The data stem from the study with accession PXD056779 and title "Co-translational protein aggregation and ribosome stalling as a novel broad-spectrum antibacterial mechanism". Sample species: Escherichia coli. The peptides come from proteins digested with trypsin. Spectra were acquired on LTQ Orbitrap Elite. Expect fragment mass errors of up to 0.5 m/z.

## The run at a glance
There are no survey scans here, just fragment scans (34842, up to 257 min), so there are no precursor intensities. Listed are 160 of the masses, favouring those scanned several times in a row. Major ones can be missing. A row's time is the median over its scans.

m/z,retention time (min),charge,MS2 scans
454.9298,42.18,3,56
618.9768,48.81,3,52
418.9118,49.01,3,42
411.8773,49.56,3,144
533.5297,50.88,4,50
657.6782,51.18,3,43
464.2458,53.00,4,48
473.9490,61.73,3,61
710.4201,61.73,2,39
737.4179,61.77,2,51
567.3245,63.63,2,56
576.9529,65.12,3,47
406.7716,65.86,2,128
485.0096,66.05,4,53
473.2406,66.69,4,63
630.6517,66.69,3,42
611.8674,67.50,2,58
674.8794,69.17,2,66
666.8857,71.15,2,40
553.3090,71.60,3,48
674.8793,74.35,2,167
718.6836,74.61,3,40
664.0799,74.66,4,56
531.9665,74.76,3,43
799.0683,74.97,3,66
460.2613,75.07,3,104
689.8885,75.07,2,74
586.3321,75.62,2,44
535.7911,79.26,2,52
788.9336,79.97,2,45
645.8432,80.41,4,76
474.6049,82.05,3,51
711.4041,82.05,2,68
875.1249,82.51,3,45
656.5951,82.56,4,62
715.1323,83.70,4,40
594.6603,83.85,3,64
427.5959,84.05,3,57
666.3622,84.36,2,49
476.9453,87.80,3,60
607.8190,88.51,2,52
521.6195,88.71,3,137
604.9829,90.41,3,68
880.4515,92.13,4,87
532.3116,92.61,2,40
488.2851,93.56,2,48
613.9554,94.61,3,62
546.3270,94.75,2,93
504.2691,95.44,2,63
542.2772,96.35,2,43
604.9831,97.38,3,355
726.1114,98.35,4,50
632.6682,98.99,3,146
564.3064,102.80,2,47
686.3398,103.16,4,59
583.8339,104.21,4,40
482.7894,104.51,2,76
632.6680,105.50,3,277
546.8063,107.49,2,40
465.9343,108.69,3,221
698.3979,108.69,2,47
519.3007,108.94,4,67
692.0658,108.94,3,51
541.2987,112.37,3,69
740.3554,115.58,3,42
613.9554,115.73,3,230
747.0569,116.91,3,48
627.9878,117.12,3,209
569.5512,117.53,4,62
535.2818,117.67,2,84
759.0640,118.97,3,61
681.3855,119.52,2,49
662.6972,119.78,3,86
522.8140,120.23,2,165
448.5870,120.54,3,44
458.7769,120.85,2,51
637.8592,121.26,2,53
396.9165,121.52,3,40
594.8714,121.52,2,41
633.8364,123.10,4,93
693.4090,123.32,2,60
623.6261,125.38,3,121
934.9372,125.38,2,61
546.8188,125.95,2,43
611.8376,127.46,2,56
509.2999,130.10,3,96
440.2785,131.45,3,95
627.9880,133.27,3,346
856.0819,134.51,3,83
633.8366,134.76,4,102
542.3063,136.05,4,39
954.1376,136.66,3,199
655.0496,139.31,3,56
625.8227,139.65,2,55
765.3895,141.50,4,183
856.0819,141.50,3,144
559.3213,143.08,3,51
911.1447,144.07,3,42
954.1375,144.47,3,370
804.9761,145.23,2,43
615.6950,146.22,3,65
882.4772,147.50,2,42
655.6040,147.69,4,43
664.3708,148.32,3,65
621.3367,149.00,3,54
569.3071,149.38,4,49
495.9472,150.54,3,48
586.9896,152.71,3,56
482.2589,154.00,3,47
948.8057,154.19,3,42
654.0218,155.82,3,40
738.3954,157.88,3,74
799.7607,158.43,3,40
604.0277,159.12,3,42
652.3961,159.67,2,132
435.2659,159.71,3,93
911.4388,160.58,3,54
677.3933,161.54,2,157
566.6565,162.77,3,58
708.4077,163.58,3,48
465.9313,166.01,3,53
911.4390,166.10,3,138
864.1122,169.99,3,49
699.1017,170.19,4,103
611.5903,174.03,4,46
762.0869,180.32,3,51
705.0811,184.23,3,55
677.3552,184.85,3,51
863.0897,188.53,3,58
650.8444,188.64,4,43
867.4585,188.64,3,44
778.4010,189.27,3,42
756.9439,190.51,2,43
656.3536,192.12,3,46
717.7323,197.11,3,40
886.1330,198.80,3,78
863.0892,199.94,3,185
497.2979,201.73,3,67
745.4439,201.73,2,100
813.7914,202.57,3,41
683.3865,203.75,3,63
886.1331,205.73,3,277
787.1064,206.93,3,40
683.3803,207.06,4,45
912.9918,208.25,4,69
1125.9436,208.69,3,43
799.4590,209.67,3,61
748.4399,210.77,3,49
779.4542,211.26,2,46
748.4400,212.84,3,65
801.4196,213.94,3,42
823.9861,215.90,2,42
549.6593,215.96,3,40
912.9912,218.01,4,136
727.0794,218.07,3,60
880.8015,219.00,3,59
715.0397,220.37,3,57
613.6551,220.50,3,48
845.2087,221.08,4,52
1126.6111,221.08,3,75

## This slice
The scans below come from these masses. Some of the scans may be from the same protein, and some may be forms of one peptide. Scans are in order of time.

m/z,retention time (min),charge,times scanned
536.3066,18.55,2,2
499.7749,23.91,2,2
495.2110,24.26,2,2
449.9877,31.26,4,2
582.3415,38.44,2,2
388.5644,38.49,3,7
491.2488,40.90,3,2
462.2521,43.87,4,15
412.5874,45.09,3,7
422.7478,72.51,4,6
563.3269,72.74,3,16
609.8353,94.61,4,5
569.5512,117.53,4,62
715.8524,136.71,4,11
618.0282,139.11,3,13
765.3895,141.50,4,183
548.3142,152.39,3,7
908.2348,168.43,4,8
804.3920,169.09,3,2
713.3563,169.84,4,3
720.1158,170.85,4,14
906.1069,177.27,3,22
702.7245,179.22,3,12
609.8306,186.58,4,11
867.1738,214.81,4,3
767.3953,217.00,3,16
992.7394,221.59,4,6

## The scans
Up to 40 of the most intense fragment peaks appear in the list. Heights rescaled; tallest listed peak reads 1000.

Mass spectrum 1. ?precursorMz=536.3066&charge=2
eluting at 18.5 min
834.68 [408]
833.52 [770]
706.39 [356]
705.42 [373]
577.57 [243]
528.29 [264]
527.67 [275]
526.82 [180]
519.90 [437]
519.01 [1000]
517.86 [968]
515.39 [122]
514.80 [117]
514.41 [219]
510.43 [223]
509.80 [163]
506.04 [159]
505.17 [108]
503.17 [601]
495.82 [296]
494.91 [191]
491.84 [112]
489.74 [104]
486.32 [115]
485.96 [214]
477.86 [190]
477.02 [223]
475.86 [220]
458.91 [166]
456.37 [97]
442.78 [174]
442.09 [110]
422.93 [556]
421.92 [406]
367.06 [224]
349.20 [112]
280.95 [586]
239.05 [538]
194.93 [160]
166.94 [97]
What each peak is:
| m/z | ion |
|---|---|
| 506.04 | y_4 |
| 705.42 | y_6 |
| 833.52 | y_7 |
| 485.96 | y_8^2+ |
| 239.05 | b_2 |
| 367.06 | b_3 |
| 349.20 | b_3-H2O |
| 834.68 | y_7 13C |
Putative peptide: THQKAFIAR (very high)
From: D-tagatose-1,6-bisphosphate aldolase subunit GatZ (gatZ, P0C8J8)

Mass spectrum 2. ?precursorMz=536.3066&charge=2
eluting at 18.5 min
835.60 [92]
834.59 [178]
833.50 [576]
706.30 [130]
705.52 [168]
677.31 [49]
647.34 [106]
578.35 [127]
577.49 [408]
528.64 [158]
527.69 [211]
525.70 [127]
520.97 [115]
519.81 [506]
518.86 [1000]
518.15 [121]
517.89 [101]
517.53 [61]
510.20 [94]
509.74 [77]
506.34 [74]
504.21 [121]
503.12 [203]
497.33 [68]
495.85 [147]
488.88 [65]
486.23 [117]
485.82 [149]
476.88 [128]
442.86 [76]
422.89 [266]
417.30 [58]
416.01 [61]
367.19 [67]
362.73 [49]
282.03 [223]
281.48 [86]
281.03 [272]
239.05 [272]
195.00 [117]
The same precursor as scan 1 and at about the same time. The peaks in common include scan 1's b_2, b_3, y_4, y_6, y_7 and y_8^2+.
What each peak is:
| m/z | ion |
|---|---|
| 506.34 | y_4 |
| 577.49 | y_5 |
| 705.52 | y_6 |
| 833.50 | y_7 |
| 417.30 | y_7^2+ |
| 485.82 | y_8^2+ |
| 239.05 | b_2 |
| 367.19 | b_3 |
| 578.35 | y_5 13C |
| 834.59 | y_7 13C |
Putative peptide: THQKAFIAR (very high)
From: D-tagatose-1,6-bisphosphate aldolase subunit GatZ (gatZ, P0C8J8)

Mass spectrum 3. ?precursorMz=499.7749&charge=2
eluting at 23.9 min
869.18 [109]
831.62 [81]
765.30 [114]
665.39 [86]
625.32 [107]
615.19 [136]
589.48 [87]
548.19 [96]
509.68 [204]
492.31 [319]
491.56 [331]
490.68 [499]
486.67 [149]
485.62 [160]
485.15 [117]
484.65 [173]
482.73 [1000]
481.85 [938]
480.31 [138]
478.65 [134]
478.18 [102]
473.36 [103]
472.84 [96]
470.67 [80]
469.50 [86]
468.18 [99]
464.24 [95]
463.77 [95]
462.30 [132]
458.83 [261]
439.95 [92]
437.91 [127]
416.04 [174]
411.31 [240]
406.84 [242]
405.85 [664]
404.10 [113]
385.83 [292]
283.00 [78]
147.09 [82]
What each peak is:
| m/z | ion |
|---|---|
| 147.09 | y_1 |
| 665.39 | y_6 |
| 473.36 | b_4-NH3 |
| 490.68 | precursor-H2O^2+ |
Putative peptide: AYVRAGFSK (very high)
From: a variant or close relative of D-tagatose-1,6-bisphosphate aldolase subunit GatZ (gatZ, P0C8J8)

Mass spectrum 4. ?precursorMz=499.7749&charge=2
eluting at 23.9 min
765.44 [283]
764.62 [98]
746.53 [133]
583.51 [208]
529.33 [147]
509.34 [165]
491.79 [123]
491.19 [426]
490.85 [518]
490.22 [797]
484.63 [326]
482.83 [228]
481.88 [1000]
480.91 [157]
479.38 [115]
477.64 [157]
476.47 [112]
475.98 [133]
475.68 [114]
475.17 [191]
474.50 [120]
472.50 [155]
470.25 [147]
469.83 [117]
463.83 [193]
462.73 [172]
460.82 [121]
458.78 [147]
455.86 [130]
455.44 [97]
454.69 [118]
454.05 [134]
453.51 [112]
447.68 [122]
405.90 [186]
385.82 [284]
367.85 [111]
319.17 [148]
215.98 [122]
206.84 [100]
What each peak is:
| m/z | ion |
|---|---|
| 509.34 | y_5 |
| 764.62 | y_7 |
| 490.22 | b_4 |
| 765.44 | b_7 |
| 490.85 | precursor-H2O^2+ |
Putative peptide: AYVRAGFSK (high)
From: a variant or close relative of D-tagatose-1,6-bisphosphate aldolase subunit GatZ (gatZ, P0C8J8)

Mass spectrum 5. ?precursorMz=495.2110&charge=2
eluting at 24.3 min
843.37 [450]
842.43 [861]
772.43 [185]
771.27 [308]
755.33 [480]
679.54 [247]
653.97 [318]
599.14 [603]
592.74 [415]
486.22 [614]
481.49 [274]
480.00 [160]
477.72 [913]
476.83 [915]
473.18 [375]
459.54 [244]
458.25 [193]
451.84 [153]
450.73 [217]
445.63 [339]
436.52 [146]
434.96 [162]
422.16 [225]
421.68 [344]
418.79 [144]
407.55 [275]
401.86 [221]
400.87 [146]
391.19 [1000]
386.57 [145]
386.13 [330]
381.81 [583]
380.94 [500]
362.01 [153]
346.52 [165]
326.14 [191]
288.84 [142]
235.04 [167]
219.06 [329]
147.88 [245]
What each peak is:
| m/z | ion |
|---|---|
| 147.88 | y_1 |
| 219.06 | y_2 |
| 599.14 | y_5 |
| 755.33 | y_6 |
| 235.04 | b_2 |
| 391.19 | b_3 |
| 771.27 | b_6 |
| 386.13 | b_6^2+ |
| 842.43 | b_7 |
| 421.68 | b_7^2+ |
| 450.73 | y_7-H2O^2+ |
| 486.22 | precursor-H2O^2+ |
| 772.43 | b_6 13C |
| 843.37 | b_7 13C |
Putative peptide: AYRYGC[Carbamidomethyl]AE (very high)
From: D-tagatose-1,6-bisphosphate aldolase subunit GatZ (gatZ, P0C8J8)

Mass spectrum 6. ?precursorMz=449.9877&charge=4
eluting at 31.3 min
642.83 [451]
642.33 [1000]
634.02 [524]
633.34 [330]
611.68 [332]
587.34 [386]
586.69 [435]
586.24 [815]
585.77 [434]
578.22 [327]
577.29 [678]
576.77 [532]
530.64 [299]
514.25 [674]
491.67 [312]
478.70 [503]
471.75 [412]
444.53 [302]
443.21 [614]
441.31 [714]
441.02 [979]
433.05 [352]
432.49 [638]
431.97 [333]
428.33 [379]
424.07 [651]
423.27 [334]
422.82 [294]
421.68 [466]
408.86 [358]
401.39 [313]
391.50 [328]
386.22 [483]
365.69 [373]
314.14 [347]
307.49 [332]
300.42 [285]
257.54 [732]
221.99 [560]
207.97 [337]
What each peak is:
| m/z | ion |
|---|---|
| 423.27 | y_3 |
| 585.77 | y_9^2+ |
| 401.39 | b_4 |
| 314.14 | b_3 or b_8^3+ |
Putative peptide: ILSSEPRRSFSNEFK (very high)
From: Transposase (Z1159, Q8X4X5)

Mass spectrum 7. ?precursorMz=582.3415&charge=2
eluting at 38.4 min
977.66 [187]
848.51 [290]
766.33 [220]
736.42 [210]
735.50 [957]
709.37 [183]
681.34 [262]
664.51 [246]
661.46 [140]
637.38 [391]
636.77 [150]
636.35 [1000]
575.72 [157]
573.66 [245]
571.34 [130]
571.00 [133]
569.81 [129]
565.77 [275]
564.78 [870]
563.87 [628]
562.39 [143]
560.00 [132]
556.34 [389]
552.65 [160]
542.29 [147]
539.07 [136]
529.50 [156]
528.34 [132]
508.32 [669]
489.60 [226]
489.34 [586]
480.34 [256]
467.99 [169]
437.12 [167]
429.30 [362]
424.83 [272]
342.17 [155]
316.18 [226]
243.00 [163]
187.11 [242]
What each peak is:
| m/z | ion |
|---|---|
| 508.32 | y_4 |
| 636.35 | y_5 |
| 735.50 | y_6 |
| 848.51 | y_7 |
| 424.83 | y_7^2+ |
| 977.66 | y_8 |
| 489.34 | y_8^2+ |
| 539.07 | y_9^2+ |
| 187.11 | b_2 |
| 316.18 | b_3 |
| 429.30 | b_4 |
| 528.34 | b_5 |
| 709.37 | b_7-H2O |
| 736.42 | y_6 13C |
Putative peptide: SVELVKAYVR (very high)
From: a variant or close relative of D-tagatose-1,6-bisphosphate aldolase subunit GatZ (gatZ, P0C8J8)

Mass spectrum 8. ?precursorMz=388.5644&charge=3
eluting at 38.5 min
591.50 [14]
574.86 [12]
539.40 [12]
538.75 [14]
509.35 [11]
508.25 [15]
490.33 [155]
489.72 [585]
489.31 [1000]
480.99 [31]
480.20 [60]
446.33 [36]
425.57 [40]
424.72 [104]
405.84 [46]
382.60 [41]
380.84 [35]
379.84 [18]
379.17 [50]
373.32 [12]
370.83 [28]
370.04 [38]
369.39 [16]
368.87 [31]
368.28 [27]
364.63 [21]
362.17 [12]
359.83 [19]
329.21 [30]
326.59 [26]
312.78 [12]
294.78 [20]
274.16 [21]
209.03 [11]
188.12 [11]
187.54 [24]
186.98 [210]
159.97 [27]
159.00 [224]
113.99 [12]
Same neutral mass as scan 7, in a different charge state and at about the same time. Shared peaks include that scan's b_2, y_7^2+ and y_8^2+.
What each peak is:
| m/z | ion |
|---|---|
| 274.16 | y_2 |
| 368.28 | y_6^2+ |
| 424.72 | y_7^2+ |
| 489.31 | y_8^2+ |
| 186.98 | b_2 |
| 159.00 | a_2 |
Putative peptide: SVELVKAYVR (very high)
From: a variant or close relative of D-tagatose-1,6-bisphosphate aldolase subunit GatZ (gatZ, P0C8J8)

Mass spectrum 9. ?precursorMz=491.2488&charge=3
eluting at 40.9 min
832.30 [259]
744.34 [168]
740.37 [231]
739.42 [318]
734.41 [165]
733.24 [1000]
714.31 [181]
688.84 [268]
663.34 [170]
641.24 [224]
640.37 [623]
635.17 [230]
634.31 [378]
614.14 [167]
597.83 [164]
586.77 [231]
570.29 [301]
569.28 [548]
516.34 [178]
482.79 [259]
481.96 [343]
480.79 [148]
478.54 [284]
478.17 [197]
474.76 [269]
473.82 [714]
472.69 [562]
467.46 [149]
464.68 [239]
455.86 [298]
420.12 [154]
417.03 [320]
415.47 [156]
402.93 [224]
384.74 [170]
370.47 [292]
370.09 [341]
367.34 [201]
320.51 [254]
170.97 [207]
What each peak is:
| m/z | ion |
|---|---|
| 569.28 | y_5 |
| 640.37 | y_6 |
| 739.42 | y_7 |
| 370.09 | y_7^2+ |
| 586.77 | y_11^2+ |
| 634.31 | b_5 |
| 733.24 | b_6 |
| 367.34 | b_6^2+ |
| 832.30 | b_7 |
| 417.03 | b_7^2+ |
| 663.34 | b_12^2+ |
| 420.12 | a_3 or y_8^2+ |
| 641.24 | y_6 13C |
| 734.41 | b_6 13C |
Putative peptide: HYFDAVVAADHVK (very high)
From: Fructose-1-phosphate phosphatase YqaB (yqaB, P77475)

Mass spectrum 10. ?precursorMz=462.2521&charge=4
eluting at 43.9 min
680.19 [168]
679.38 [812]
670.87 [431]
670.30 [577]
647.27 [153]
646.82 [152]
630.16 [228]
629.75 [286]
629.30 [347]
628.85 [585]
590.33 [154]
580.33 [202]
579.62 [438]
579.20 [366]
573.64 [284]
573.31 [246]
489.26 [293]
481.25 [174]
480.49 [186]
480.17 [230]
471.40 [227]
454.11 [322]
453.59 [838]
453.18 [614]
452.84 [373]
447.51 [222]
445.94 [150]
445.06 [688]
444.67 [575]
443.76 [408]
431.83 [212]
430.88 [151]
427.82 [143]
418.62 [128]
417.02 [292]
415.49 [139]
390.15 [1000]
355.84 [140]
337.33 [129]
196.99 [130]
What each peak is:
| m/z | ion |
|---|---|
| 390.15 | y_4 |
| 489.26 | y_5 |
| 590.33 | y_6 |
| 647.27 | y_12^2+ |
| 431.83 | y_12^3+ |
| 579.62 | b_10^2+ |
| 628.85 | b_11^2+ |
| 679.38 | b_12^2+ |
| 453.59 | b_12^3+ |
| 573.64 | y_11^2+ or y_16^3+ |
Putative peptide: KPTNLFVHGYVTVN[Deamidated]GAK (moderate)
From: Methionine--tRNA ligase (metG, Q8X7E7), if the peptide is right

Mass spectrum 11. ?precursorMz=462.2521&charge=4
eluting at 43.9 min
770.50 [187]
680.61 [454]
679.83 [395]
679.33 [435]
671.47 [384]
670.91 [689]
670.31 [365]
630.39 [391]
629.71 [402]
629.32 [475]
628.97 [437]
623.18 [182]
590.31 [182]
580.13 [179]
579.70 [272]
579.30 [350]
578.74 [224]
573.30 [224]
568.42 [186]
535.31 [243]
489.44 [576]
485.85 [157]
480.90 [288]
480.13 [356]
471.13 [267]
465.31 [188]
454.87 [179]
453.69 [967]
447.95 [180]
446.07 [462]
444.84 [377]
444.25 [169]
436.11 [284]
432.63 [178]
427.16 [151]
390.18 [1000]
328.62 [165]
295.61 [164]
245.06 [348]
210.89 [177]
What each peak is:
| m/z | ion |
|---|---|
| 390.18 | y_4 |
| 489.44 | y_5 |
| 590.31 | y_6 |
| 295.61 | y_6^2+ |
| 427.16 | y_8^2+ |
| 579.30 | b_10^2+ |
| 629.32 | b_11^2+ |
| 679.33 | b_12^2+ |
| 573.30 | y_11^2+ or y_6-NH3 |
Putative peptide: KPTNLFVHGYVTVN[Deamidated]GAK (moderate)
From: Methionine--tRNA ligase (metG, Q8X7E7), if the peptide is right

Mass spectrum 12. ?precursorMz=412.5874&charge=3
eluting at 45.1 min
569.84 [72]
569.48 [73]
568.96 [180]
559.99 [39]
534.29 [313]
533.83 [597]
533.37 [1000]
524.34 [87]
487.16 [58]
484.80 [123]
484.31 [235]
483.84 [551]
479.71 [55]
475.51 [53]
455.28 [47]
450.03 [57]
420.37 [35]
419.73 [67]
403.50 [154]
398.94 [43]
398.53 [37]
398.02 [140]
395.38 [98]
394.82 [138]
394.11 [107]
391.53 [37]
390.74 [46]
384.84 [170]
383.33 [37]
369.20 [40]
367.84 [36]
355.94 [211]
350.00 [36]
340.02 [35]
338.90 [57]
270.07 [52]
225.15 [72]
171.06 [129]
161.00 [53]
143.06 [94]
What each peak is:
| m/z | ion |
|---|---|
| 450.03 | y_8^2+ |
| 225.15 | b_2 |
| 395.38 | b_4 |
| 403.50 | b_8^2+ |
Putative peptide: [Gln->pyro-Glu]-QLLGVLVVQQR (high)
From: Phosphoenolpyruvate-dependent phosphotransferase system (ptsP, P37177)

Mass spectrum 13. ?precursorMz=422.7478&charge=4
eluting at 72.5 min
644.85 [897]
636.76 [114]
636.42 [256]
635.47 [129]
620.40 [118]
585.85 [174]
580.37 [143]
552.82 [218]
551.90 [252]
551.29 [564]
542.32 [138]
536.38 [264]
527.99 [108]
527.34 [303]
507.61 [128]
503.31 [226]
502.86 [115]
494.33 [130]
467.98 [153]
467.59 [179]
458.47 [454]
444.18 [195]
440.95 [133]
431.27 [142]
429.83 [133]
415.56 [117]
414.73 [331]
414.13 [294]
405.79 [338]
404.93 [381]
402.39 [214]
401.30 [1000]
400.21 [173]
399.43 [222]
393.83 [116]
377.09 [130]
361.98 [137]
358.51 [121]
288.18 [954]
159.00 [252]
What each peak is:
| m/z | ion |
|---|---|
| 288.18 | y_2 |
| 401.30 | y_3 |
| 527.34 | y_9^2+ |
| 536.38 | b_4 |
| 502.86 | b_9^2+ |
| 551.29 | b_10^2+ |
| 635.47 | b_5 or b_11-H2O^2+ |
| 159.00 | Imm-W |
| 402.39 | y_3 13C |
Putative peptide: KPFYVGKPSPWIIR (high)
From: Ribonucleotide monophosphatase NagD (nagD, P0AF25)

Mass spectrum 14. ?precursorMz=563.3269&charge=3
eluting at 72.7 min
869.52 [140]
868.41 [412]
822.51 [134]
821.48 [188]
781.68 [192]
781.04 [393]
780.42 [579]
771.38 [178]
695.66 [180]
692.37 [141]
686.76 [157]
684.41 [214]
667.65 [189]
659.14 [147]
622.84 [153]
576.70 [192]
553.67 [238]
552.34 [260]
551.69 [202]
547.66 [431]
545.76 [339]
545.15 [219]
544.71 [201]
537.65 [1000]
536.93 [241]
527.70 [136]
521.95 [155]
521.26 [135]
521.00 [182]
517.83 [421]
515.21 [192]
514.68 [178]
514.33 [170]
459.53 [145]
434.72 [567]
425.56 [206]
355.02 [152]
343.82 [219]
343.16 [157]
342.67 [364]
What each peak is:
| m/z | ion |
|---|---|
| 684.41 | y_5 |
| 342.67 | y_5^2+ |
| 771.38 | y_6 |
| 868.41 | y_7 |
| 434.72 | y_7^2+ |
| 527.70 | y_9^2+ |
| 576.70 | y_10^2+ |
| 780.42 | y_13^2+ |
| 692.37 | b_6 |
| 459.53 | b_8^2+ |
| 551.69 | b_10^2+ |
| 869.52 | y_7 13C |
Putative peptide: KPFYVGKPSPWIIR (very high)
From: Ribonucleotide monophosphatase NagD (nagD, P0AF25)

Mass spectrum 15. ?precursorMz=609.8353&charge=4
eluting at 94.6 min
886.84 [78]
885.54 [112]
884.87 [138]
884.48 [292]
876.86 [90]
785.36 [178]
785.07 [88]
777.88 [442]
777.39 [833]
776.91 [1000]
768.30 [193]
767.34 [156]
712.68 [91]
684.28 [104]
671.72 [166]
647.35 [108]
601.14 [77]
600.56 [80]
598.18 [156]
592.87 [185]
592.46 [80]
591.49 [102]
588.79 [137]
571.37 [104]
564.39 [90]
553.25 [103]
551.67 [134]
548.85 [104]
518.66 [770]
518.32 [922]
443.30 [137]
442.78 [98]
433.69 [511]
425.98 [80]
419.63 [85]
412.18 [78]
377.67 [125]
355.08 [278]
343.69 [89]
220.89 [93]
What each peak is:
| m/z | ion |
|---|---|
| 671.72 | y_13^2+ |
| 776.91 | y_15^2+ |
| 518.32 | y_15^3+ |
| 876.86 | y_17^2+ |
| 684.28 | b_6 |
| 785.36 | b_7 |
| 884.48 | b_8 |
| 767.34 | b_7-H2O |
Putative peptide: TRLEIATVPLDSGARPTLGEPSR (low)
From: Uncharacterized lipoprotein YeaY (yeaY, P0AA91), if the peptide is right

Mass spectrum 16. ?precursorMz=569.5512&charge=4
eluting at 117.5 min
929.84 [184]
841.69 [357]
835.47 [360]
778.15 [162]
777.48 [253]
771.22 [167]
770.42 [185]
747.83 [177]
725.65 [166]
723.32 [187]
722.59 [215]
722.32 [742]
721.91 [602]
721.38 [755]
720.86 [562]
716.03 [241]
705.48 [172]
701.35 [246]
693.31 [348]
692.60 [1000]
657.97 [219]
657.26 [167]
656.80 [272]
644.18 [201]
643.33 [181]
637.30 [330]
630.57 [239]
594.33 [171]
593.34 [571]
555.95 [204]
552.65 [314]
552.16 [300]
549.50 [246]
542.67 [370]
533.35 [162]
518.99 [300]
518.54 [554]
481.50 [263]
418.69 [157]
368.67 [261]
What each peak is:
| m/z | ion |
|---|---|
| 593.34 | y_5 |
| 835.47 | y_7 |
| 693.31 | y_12^2+ |
| 721.91 | y_13^2+ |
| 770.42 | y_14^2+ |
| 637.30 | b_6 |
| 368.67 | b_7^2+ |
| 656.80 | b_13^2+ |
| 721.38 | b_14^2+ |
| 777.48 | b_15^2+ |
| 518.99 | b_15^3+ |
| 701.35 | b_20^3+ |
| 594.33 | y_5 13C |
Putative peptide: AHLAPFVPGHSVVQIEGM[Oxidation]LTR (high)
From: Glycine dehydrogenase (decarboxylating) (gcvP, P33195)

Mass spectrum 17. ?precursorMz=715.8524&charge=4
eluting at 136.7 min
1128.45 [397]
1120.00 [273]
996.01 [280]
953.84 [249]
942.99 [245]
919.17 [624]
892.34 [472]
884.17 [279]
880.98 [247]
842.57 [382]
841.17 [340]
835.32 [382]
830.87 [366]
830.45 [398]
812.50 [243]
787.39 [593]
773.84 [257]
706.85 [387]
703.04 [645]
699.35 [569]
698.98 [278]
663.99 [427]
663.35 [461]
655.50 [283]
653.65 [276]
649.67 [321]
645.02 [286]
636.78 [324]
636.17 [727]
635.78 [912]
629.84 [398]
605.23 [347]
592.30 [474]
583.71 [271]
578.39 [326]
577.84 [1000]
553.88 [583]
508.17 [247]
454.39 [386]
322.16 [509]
What each peak is:
| m/z | ion |
|---|---|
| 322.16 | y_2 |
| 508.17 | y_4 |
| 605.23 | y_5 |
| 645.02 | y_12^2+ |
| 454.39 | b_4 |
| 842.57 | b_8 |
| 592.30 | b_11^2+ |
| 649.67 | b_12^2+ |
| 787.39 | b_14^2+ |
| 1128.45 | b_21^2+ |
| 773.84 | y_14-NH3^2+ or y_14-H2O^2+ |
| 1120.00 | b_21-H2O^2+ or b_21-NH3^2+ |
Putative peptide: KVLIEATSNQVNQFGGYTGM[Oxidation]TPADFR (high)
From: D-tagatose-1,6-bisphosphate aldolase subunit GatZ (gatZ, P0C8J8)

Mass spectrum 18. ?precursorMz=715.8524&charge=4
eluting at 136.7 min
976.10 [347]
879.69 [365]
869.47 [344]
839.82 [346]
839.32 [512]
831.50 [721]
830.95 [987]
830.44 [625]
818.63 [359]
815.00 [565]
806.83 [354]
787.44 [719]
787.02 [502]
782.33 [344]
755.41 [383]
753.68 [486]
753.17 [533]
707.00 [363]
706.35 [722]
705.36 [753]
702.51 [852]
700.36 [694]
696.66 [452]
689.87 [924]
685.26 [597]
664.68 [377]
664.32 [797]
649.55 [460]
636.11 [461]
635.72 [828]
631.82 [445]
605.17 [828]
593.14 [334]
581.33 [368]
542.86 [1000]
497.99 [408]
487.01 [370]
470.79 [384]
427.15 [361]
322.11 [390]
The same precursor as scan 17 and at about the same time. Shared peaks include scan 17's b_12^2+, b_14^2+, y_2 and y_5.
What each peak is:
| m/z | ion |
|---|---|
| 322.11 | y_2 |
| 605.17 | y_5 |
| 782.33 | y_14^2+ |
| 839.32 | y_15^2+ |
| 755.41 | b_7 |
| 542.86 | b_10^2+ |
| 649.55 | b_12^2+ |
| 787.02 | b_14^2+ |
| 976.10 | b_18^2+ |
Putative peptide: KVLIEATSNQVNQFGGYTGM[Oxidation]TPADFR (high)
From: D-tagatose-1,6-bisphosphate aldolase subunit GatZ (gatZ, P0C8J8)

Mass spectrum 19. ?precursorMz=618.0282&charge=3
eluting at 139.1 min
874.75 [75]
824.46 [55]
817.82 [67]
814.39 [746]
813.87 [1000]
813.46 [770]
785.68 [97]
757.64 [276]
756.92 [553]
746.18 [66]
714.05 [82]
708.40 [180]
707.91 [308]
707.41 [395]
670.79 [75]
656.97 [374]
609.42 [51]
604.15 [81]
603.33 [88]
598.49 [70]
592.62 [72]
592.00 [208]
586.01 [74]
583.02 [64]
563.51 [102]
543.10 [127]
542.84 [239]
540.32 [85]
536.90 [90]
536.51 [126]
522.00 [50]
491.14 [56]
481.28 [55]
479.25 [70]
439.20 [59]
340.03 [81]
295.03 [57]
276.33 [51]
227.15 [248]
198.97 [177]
What each peak is:
| m/z | ion |
|---|---|
| 656.97 | y_12^2+ |
| 707.41 | y_13^2+ |
| 756.92 | y_14^2+ |
| 813.87 | y_15^2+ |
| 542.84 | y_15^3+ |
| 227.15 | b_2 |
| 340.03 | b_3 |
| 439.20 | b_4 |
| 540.32 | b_5 |
| 757.64 | b_14-H2O^2+ |
| 198.97 | a_2 |
| 609.42 | a_6 |
Putative peptide: LLLVTPRPGTISPWSSK (high)
From: Phosphoribosylformylglycinamidine synthase (purL, Q8XA46)

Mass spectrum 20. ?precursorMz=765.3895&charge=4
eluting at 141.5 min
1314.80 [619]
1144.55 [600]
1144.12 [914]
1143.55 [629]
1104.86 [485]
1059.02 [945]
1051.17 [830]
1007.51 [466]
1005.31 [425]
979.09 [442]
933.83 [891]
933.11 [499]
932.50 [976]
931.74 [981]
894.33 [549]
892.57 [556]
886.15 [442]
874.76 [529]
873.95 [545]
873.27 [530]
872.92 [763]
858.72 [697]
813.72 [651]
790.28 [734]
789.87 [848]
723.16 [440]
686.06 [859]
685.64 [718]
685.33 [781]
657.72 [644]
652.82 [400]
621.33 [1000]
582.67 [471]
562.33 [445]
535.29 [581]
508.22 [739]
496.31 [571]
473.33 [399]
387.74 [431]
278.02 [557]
What each peak is:
| m/z | ion |
|---|---|
| 508.22 | y_4 |
| 621.33 | y_5 |
| 892.57 | y_8 |
| 1005.31 | y_9 |
| 1104.86 | y_10 |
| 1314.80 | y_12 |
| 1143.55 | y_21^2+ |
| 872.92 | b_16^2+ |
| 685.64 | b_19^3+ |
| 723.16 | b_20^3+ |
| 789.87 | b_22^3+ |
| 813.72 | b_23^3+ |
| 652.82 | y_18^3+ or b_18^3+ |
Putative peptide: HKAGEHIGIC[Carbamidomethyl]SVC[Carbamidomethyl]SAHPLVIEAALAFDR (high)
From: D-tagatose-1,6-bisphosphate aldolase subunit GatZ (gatZ, P0C8J8)

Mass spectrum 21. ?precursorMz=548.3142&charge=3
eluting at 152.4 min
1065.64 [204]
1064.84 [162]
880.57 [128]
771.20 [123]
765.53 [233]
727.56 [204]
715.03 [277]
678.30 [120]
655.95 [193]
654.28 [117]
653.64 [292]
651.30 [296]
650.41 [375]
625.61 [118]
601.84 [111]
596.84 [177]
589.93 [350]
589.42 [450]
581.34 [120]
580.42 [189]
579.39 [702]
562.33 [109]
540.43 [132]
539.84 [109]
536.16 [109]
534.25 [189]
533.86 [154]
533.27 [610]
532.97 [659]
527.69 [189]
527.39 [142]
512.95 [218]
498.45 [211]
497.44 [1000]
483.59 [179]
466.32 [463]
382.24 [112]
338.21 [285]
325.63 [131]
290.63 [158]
What each peak is:
| m/z | ion |
|---|---|
| 532.97 | y_9^2+ |
| 589.42 | y_10^2+ |
| 466.32 | b_4 |
| 579.39 | b_5 |
| 562.33 | b_5-NH3 |
| 678.30 | b_12^2+ or y_12-H2O^2+ |
| 580.42 | b_5 13C |
Putative peptide: RLVPLQGFELDSLR (low)
From: Mlc titration factor A (mtfA, Q8X8V8), if the peptide is right

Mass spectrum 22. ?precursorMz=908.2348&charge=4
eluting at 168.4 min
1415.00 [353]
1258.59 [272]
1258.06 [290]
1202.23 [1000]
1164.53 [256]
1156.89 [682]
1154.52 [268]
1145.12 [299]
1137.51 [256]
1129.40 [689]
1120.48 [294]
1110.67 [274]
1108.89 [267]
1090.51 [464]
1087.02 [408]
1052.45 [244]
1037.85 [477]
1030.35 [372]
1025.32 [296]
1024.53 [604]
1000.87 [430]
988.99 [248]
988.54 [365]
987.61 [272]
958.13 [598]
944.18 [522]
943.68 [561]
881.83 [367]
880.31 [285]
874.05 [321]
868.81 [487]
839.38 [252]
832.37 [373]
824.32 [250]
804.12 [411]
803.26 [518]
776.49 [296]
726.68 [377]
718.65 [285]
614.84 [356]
What each peak is:
| m/z | ion |
|---|---|
| 803.26 | y_8 |
| 987.61 | y_10 |
| 614.84 | y_12^2+ |
| 1090.51 | y_21^2+ |
| 726.68 | b_15^2+ |
| 1108.89 | b_22^2+ |
| 1258.06 | b_25^2+ |
| 839.38 | b_25^3+ |
| 1024.53 | b_30^3+ |
| 1137.51 | b_23^2+ or y_22-H2O^2+ |
Putative peptide: VAGEALSRPVVSDGLVLIHTSN[Deamidated]GQLQALNEADGAVK (low)
From: Outer membrane protein assembly factor BamB (bamB, P77774), if the peptide is right

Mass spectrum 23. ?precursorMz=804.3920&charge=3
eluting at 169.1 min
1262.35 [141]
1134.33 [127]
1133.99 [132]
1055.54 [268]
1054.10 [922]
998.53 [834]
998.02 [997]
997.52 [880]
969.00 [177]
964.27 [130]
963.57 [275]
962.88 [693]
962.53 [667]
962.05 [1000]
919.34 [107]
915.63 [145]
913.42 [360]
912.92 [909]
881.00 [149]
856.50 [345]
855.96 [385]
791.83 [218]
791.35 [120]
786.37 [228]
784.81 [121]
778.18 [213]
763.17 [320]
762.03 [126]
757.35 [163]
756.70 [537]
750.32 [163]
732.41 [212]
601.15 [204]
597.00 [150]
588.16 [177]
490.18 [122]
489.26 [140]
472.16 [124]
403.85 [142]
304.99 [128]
What each peak is:
| m/z | ion |
|---|---|
| 791.83 | y_12^2+ |
| 855.96 | y_13^2+ |
| 912.92 | y_14^2+ |
| 962.05 | y_15^2+ |
| 997.52 | y_16^2+ |
| 1054.10 | y_17^2+ |
| 1133.99 | y_18^2+ |
| 756.70 | y_18^3+ |
| 304.99 | b_3 |
| 489.26 | b_5 |
| 588.16 | b_6 |
Putative peptide: SGC[Carbamidomethyl]LAVIEEVM[Oxidation]LDEPQYWKK (high)
From: D-tagatose-1,6-bisphosphate aldolase subunit GatZ (gatZ, P0C8J8)

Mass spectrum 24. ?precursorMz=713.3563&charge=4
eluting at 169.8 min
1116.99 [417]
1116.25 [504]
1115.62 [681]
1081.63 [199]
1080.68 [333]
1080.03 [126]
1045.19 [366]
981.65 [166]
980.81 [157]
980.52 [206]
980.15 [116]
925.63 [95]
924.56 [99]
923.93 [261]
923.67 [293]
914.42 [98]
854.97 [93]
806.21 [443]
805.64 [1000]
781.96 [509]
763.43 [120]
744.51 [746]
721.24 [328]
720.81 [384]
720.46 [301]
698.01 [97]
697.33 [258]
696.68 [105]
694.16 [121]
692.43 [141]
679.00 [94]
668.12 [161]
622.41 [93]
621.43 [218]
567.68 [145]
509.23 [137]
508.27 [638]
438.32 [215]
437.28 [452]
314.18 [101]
What each peak is:
| m/z | ion |
|---|---|
| 437.28 | y_3 |
| 508.27 | y_4 |
| 621.43 | y_5 |
| 692.43 | y_6 |
| 763.43 | y_7 |
| 805.64 | y_15^2+ |
| 923.67 | b_17^2+ |
| 980.15 | b_18^2+ |
| 1080.03 | b_20^2+ |
| 720.81 | b_20^3+ |
| 781.96 | b_22^3+ |
| 914.42 | b_17-H2O^2+ |
| 509.23 | y_4 13C |
Putative peptide: [Carbamidomethyl]-AGEHIGIC[Carbamidomethyl]SVC[Carbamidomethyl]SAHPLVIEAALAFDR (very low)
From: D-tagatose-1,6-bisphosphate aldolase subunit GatZ (gatZ, P0C8J8), if the peptide is right

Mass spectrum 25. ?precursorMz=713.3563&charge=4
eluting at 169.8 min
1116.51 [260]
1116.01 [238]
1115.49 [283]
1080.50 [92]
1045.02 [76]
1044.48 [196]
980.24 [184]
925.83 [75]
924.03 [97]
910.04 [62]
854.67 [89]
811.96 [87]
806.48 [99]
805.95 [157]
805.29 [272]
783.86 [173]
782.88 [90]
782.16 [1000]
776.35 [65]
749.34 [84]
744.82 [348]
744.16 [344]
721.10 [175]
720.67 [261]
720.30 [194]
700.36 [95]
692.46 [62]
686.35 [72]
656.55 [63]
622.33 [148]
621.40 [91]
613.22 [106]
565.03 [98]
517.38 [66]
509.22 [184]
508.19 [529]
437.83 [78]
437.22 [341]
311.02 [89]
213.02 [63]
What each peak is:
| m/z | ion |
|---|---|
| 437.22 | y_3 |
| 508.19 | y_4 |
| 621.40 | y_5 |
| 692.46 | y_6 |
| 565.03 | b_5 |
| 622.33 | b_6 |
| 700.36 | b_13^2+ |
| 980.24 | b_18^2+ |
| 1044.48 | b_19^2+ |
| 1080.50 | b_20^2+ |
| 720.67 | b_20^3+ |
| 1116.01 | b_21^2+ |
| 782.16 | b_22^3+ |
| 854.67 | b_24^3+ |
| 744.16 | b_21^3+ or y_20^3+ |
| 509.22 | y_4 13C |
Putative peptide: [Carbamidomethyl]-AGEHIGIC[Carbamidomethyl]SVC[Carbamidomethyl]SAHPLVIEAALAFDR (very low)
From: D-tagatose-1,6-bisphosphate aldolase subunit GatZ (gatZ, P0C8J8), if the peptide is right

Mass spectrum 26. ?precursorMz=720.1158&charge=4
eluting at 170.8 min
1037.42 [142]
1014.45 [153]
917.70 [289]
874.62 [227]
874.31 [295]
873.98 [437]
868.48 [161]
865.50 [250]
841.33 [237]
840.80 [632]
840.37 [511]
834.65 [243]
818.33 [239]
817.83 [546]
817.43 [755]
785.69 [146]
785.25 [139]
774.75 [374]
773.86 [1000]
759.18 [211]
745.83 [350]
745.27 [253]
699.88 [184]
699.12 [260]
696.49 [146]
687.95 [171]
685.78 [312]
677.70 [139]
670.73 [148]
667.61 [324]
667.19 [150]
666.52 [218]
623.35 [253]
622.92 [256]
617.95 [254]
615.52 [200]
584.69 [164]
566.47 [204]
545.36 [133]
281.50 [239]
What each peak is:
| m/z | ion |
|---|---|
| 696.49 | y_6 |
| 667.61 | y_13^2+ |
| 745.83 | y_15^2+ |
| 773.86 | y_16^2+ |
| 817.43 | y_17^2+ |
| 545.36 | y_17^3+ |
| 873.98 | y_18^2+ |
| 1014.45 | y_21^2+ |
| 840.80 | y_25^3+ |
| 566.47 | b_10^2+ |
| 622.92 | b_11^2+ |
| 666.52 | b_12^2+ |
Putative peptide: DGWFSKEPALLSGGVTVSGGHVYIGSEK (high)
From: Outer membrane protein assembly factor BamB (bamB, P77774)

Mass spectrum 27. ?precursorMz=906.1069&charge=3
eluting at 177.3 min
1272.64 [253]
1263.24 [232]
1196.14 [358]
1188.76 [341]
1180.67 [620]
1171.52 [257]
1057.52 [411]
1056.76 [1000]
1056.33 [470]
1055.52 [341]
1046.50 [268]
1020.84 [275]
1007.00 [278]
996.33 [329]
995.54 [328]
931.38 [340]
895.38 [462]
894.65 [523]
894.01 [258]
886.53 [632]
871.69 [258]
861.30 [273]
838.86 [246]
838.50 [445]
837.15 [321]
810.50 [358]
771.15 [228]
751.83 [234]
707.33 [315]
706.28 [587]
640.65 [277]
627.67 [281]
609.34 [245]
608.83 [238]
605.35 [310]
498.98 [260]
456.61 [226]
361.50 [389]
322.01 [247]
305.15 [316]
Compared with scan 17, the neutral mass is about 144.08 Da lighter. Recurring here: scan 17's y_2 and y_5. Moved by the same mass, divided by the ion's charge: that scan's b_21^2+ to 1056.76 (b_20^2+ here).
What each peak is:
| m/z | ion |
|---|---|
| 322.01 | y_2 |
| 605.35 | y_5 |
| 706.28 | y_6 |
| 837.15 | y_7 |
| 894.65 | y_8 |
| 995.54 | y_9 |
| 1272.64 | y_12 |
| 1196.14 | y_22^2+ |
| 1055.52 | b_10 |
| 751.83 | b_14^2+ |
| 861.30 | b_16^2+ |
| 1056.76 | b_20^2+ |
| 609.34 | b_6-H2O |
| 810.50 | b_8-H2O |
| 640.65 | b_12-H2O^2+ |
| 771.15 | b_15-H2O^2+ |
| 707.33 | y_6 13C |
Putative peptide: VLIEATSNQVNQFGGYTGMTPADFR (high)
From: D-tagatose-1,6-bisphosphate aldolase subunit GatZ (gatZ, P0C8J8)

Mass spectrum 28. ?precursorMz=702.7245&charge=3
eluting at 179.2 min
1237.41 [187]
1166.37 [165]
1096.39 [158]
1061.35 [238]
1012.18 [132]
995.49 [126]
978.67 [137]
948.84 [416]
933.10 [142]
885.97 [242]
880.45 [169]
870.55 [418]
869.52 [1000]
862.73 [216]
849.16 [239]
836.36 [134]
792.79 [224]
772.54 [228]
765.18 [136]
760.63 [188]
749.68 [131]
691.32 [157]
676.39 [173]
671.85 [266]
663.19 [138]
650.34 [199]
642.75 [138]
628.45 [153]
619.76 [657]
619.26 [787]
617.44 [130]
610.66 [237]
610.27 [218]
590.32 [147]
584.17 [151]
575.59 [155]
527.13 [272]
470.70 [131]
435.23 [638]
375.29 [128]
What each peak is:
| m/z | ion |
|---|---|
| 772.54 | y_8 |
| 869.52 | y_9 |
| 435.23 | y_9^2+ |
| 470.70 | y_10^2+ |
| 628.45 | y_13^2+ |
| 671.85 | y_14^2+ |
| 617.44 | b_5 |
| 1166.37 | b_10 |
| 584.17 | b_10^2+ |
| 1237.41 | b_11 |
| 619.26 | b_11^2+ |
| 880.45 | b_17^2+ |
| 610.27 | b_11-H2O^2+ |
| 527.13 | b_9^2+ or y_11^2+ |
| 870.55 | y_9 13C |
Putative peptide: SRPYLFSN[Deamidated]SLAPAIVAASIK (very low)
From: 2-amino-3-ketobutyrate coenzyme A ligase (kbl, P0AB78), if the peptide is right

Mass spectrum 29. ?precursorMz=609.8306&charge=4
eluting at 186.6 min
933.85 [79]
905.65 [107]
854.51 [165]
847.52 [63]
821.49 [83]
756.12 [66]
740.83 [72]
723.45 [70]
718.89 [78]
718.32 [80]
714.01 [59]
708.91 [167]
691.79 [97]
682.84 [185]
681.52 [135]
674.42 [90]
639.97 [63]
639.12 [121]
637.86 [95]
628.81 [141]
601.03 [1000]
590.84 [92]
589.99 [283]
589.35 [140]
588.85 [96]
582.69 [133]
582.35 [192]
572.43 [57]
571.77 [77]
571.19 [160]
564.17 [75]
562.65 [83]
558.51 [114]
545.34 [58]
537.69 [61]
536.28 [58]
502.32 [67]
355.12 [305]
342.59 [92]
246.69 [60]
What each peak is:
| m/z | ion |
|---|---|
| 582.35 | y_11^2+ |
| 639.12 | y_12^2+ |
| 674.42 | y_13^2+ |
| 718.32 | y_14^2+ |
| 854.51 | y_17^2+ |
| 933.85 | y_19^2+ |
| 571.19 | b_5 |
| 708.91 | y_14-H2O^2+ |
| 571.77 | b_12-H2O^2+ |
Putative peptide: RPM[Oxidation]AVGTGSESAIAEALLAHLGLR (high)
From: Fructose-1-phosphate phosphatase YqaB (yqaB, P77475)

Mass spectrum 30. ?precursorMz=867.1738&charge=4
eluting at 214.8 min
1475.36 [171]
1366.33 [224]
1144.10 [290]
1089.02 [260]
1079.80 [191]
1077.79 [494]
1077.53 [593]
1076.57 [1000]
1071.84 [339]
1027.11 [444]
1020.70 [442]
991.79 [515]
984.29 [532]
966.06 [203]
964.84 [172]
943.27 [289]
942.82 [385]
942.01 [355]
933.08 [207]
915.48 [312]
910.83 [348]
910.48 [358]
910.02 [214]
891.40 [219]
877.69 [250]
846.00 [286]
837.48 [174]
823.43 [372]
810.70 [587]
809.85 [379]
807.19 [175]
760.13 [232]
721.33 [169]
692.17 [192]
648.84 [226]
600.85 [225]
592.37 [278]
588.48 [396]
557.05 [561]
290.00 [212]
What each peak is:
| m/z | ion |
|---|---|
| 588.48 | y_6 |
| 809.85 | y_15^2+ |
| 891.40 | y_16^2+ |
| 942.01 | y_17^2+ |
| 991.79 | y_18^2+ |
| 1076.57 | y_20^2+ |
| 910.48 | y_25^3+ |
| 964.84 | y_26^3+ |
| 837.48 | b_7 |
| 933.08 | y_17-H2O^2+ |
| 915.48 | b_16-H2O^2+ |
Putative peptide: EVC[Carbamidomethyl]EGYVYNSIGIVTYLNPFIGHHN[Deamidated]GDIVGK (high)
From: Aspartate ammonia-lyase (aspA, Q8XDS0)

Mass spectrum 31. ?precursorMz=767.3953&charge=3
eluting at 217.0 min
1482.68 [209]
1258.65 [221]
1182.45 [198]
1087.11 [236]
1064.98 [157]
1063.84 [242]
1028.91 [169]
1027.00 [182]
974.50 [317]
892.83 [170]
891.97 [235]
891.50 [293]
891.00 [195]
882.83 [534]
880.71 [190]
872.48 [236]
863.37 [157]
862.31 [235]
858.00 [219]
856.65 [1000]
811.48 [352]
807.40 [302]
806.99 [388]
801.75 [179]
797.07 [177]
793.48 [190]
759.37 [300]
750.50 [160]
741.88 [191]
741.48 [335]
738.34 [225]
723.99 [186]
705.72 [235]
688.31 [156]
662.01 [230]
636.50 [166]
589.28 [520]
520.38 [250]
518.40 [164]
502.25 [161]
What each peak is:
| m/z | ion |
|---|---|
| 518.40 | y_4 |
| 589.28 | y_5 |
| 688.31 | y_6 |
| 801.75 | y_7 |
| 872.48 | y_8 |
| 891.00 | y_17^2+ |
| 1027.00 | y_20^2+ |
| 520.38 | b_5 |
| 811.48 | b_8 |
| 750.50 | b_15^2+ |
| 806.99 | b_16^2+ |
| 856.65 | b_17^2+ |
| 891.97 | b_18^2+ |
| 1063.84 | b_21^2+ |
| 502.25 | b_5-H2O |
| 793.48 | b_8-H2O |
| 741.48 | b_15-H2O^2+ |
| 882.83 | b_18-H2O^2+ or y_17-NH3^2+ |
Putative peptide: TFSALGAYGC[Carbamidomethyl]SVITALVAQNTR (very high)
From: Hydroxymethylpyrimidine/phosphomethylpyrimidine kinase (thiD, P76422)

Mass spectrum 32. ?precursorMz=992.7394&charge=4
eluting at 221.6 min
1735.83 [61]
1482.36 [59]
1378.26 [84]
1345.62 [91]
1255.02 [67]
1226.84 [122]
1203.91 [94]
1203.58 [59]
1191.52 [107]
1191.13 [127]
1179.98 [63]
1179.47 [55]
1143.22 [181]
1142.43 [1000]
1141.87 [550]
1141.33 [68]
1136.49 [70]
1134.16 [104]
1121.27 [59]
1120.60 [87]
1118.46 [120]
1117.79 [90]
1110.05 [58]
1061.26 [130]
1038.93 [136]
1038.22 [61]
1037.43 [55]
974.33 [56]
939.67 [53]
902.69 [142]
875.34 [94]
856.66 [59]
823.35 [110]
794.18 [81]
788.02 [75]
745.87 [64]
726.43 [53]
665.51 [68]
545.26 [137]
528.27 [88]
What each peak is:
| m/z | ion |
|---|---|
| 1203.58 | y_10 |
| 1061.26 | y_19^2+ |
| 1117.79 | y_20^2+ |
| 1191.13 | y_21^2+ |
| 1226.84 | y_22^2+ |
| 1255.02 | y_23^2+ |
| 1482.36 | y_27^2+ |
| 1141.87 | y_31^3+ |
| 545.26 | b_5 |
| 528.27 | b_5-NH3 |
| 726.43 | b_7-NH3 |
Putative peptide: NVFALPTDM[Oxidation]PIEDGAFIEPITVGLHAFHLAQGC[Carbamidomethyl]ENK (high)
From: Galactitol 1-phosphate 5-dehydrogenase (gatD, P0A9S4)

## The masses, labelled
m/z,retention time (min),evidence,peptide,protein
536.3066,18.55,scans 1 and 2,THQKAFIAR,gatZ
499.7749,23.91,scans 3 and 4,AYVRAGFSK,a variant or close relative of gatZ
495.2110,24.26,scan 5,AYRYGC[Carbamidomethyl]AE,gatZ
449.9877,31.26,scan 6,ILSSEPRRSFSNEFK,Transposase (Q8X4X5)
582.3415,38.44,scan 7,SVELVKAYVR,a variant or close relative of gatZ
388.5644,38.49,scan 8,SVELVKAYVR,a variant or close relative of gatZ
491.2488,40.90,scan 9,HYFDAVVAADHVK,yqaB
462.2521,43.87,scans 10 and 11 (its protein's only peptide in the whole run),KPTNLFVHGYVTVN[Deamidated]GAK (uncertain),"metG, if the peptide is right (rests on one peptide)"
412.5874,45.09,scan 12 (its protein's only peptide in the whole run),[Gln->pyro-Glu]-QLLGVLVVQQR,ptsP (rests on one peptide)
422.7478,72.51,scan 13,KPFYVGKPSPWIIR,nagD
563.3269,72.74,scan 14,KPFYVGKPSPWIIR,nagD
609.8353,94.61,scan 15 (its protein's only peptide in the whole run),TRLEIATVPLDSGARPTLGEPSR (uncertain),"yeaY, if the peptide is right (rests on one peptide)"
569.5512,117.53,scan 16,AHLAPFVPGHSVVQIEGM[Oxidation]LTR,gcvP
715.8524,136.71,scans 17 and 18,KVLIEATSNQVNQFGGYTGM[Oxidation]TPADFR,gatZ
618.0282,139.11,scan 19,LLLVTPRPGTISPWSSK,purL
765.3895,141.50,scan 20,HKAGEHIGIC[Carbamidomethyl]SVC[Carbamidomethyl]SAHPLVIEAALAFDR,gatZ
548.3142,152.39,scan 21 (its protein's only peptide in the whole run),RLVPLQGFELDSLR (uncertain),"mtfA, if the peptide is right (rests on one peptide)"
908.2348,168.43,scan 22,VAGEALSRPVVSDGLVLIHTSN[Deamidated]GQLQALNEADGAVK (only a guess),"bamB, if the peptide is right"
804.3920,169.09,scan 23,SGC[Carbamidomethyl]LAVIEEVM[Oxidation]LDEPQYWKK,gatZ
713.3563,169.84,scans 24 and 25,[Carbamidomethyl]-AGEHIGIC[Carbamidomethyl]SVC[Carbamidomethyl]SAHPLVIEAALAFDR (only a guess),"gatZ, if the peptide is right"
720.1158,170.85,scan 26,DGWFSKEPALLSGGVTVSGGHVYIGSEK,bamB
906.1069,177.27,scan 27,VLIEATSNQVNQFGGYTGMTPADFR,gatZ
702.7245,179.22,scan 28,SRPYLFSN[Deamidated]SLAPAIVAASIK (only a guess),"kbl, if the peptide is right"
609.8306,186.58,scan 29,RPM[Oxidation]AVGTGSESAIAEALLAHLGLR,yqaB
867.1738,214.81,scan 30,EVC[Carbamidomethyl]EGYVYNSIGIVTYLNPFIGHHN[Deamidated]GDIVGK,aspA
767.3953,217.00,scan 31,TFSALGAYGC[Carbamidomethyl]SVITALVAQNTR,thiD
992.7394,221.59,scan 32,NVFALPTDM[Oxidation]PIEDGAFIEPITVGLHAFHLAQGC[Carbamidomethyl]ENK,gatD

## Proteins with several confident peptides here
- Scans 1, 2, 3, 4, 5, 7, 8, 17, 18, 20, 23 and 27: 8 peptides of D-tagatose-1,6-bisphosphate aldolase subunit GatZ (gatZ, P0C8J8) or of its close relatives. Scans 24 and 25 may belong here too.
- Scans 9 and 29: 2 peptides of Fructose-1-phosphate phosphatase YqaB (yqaB, P77475). These scans cover residues 103-139 of its 188 residues.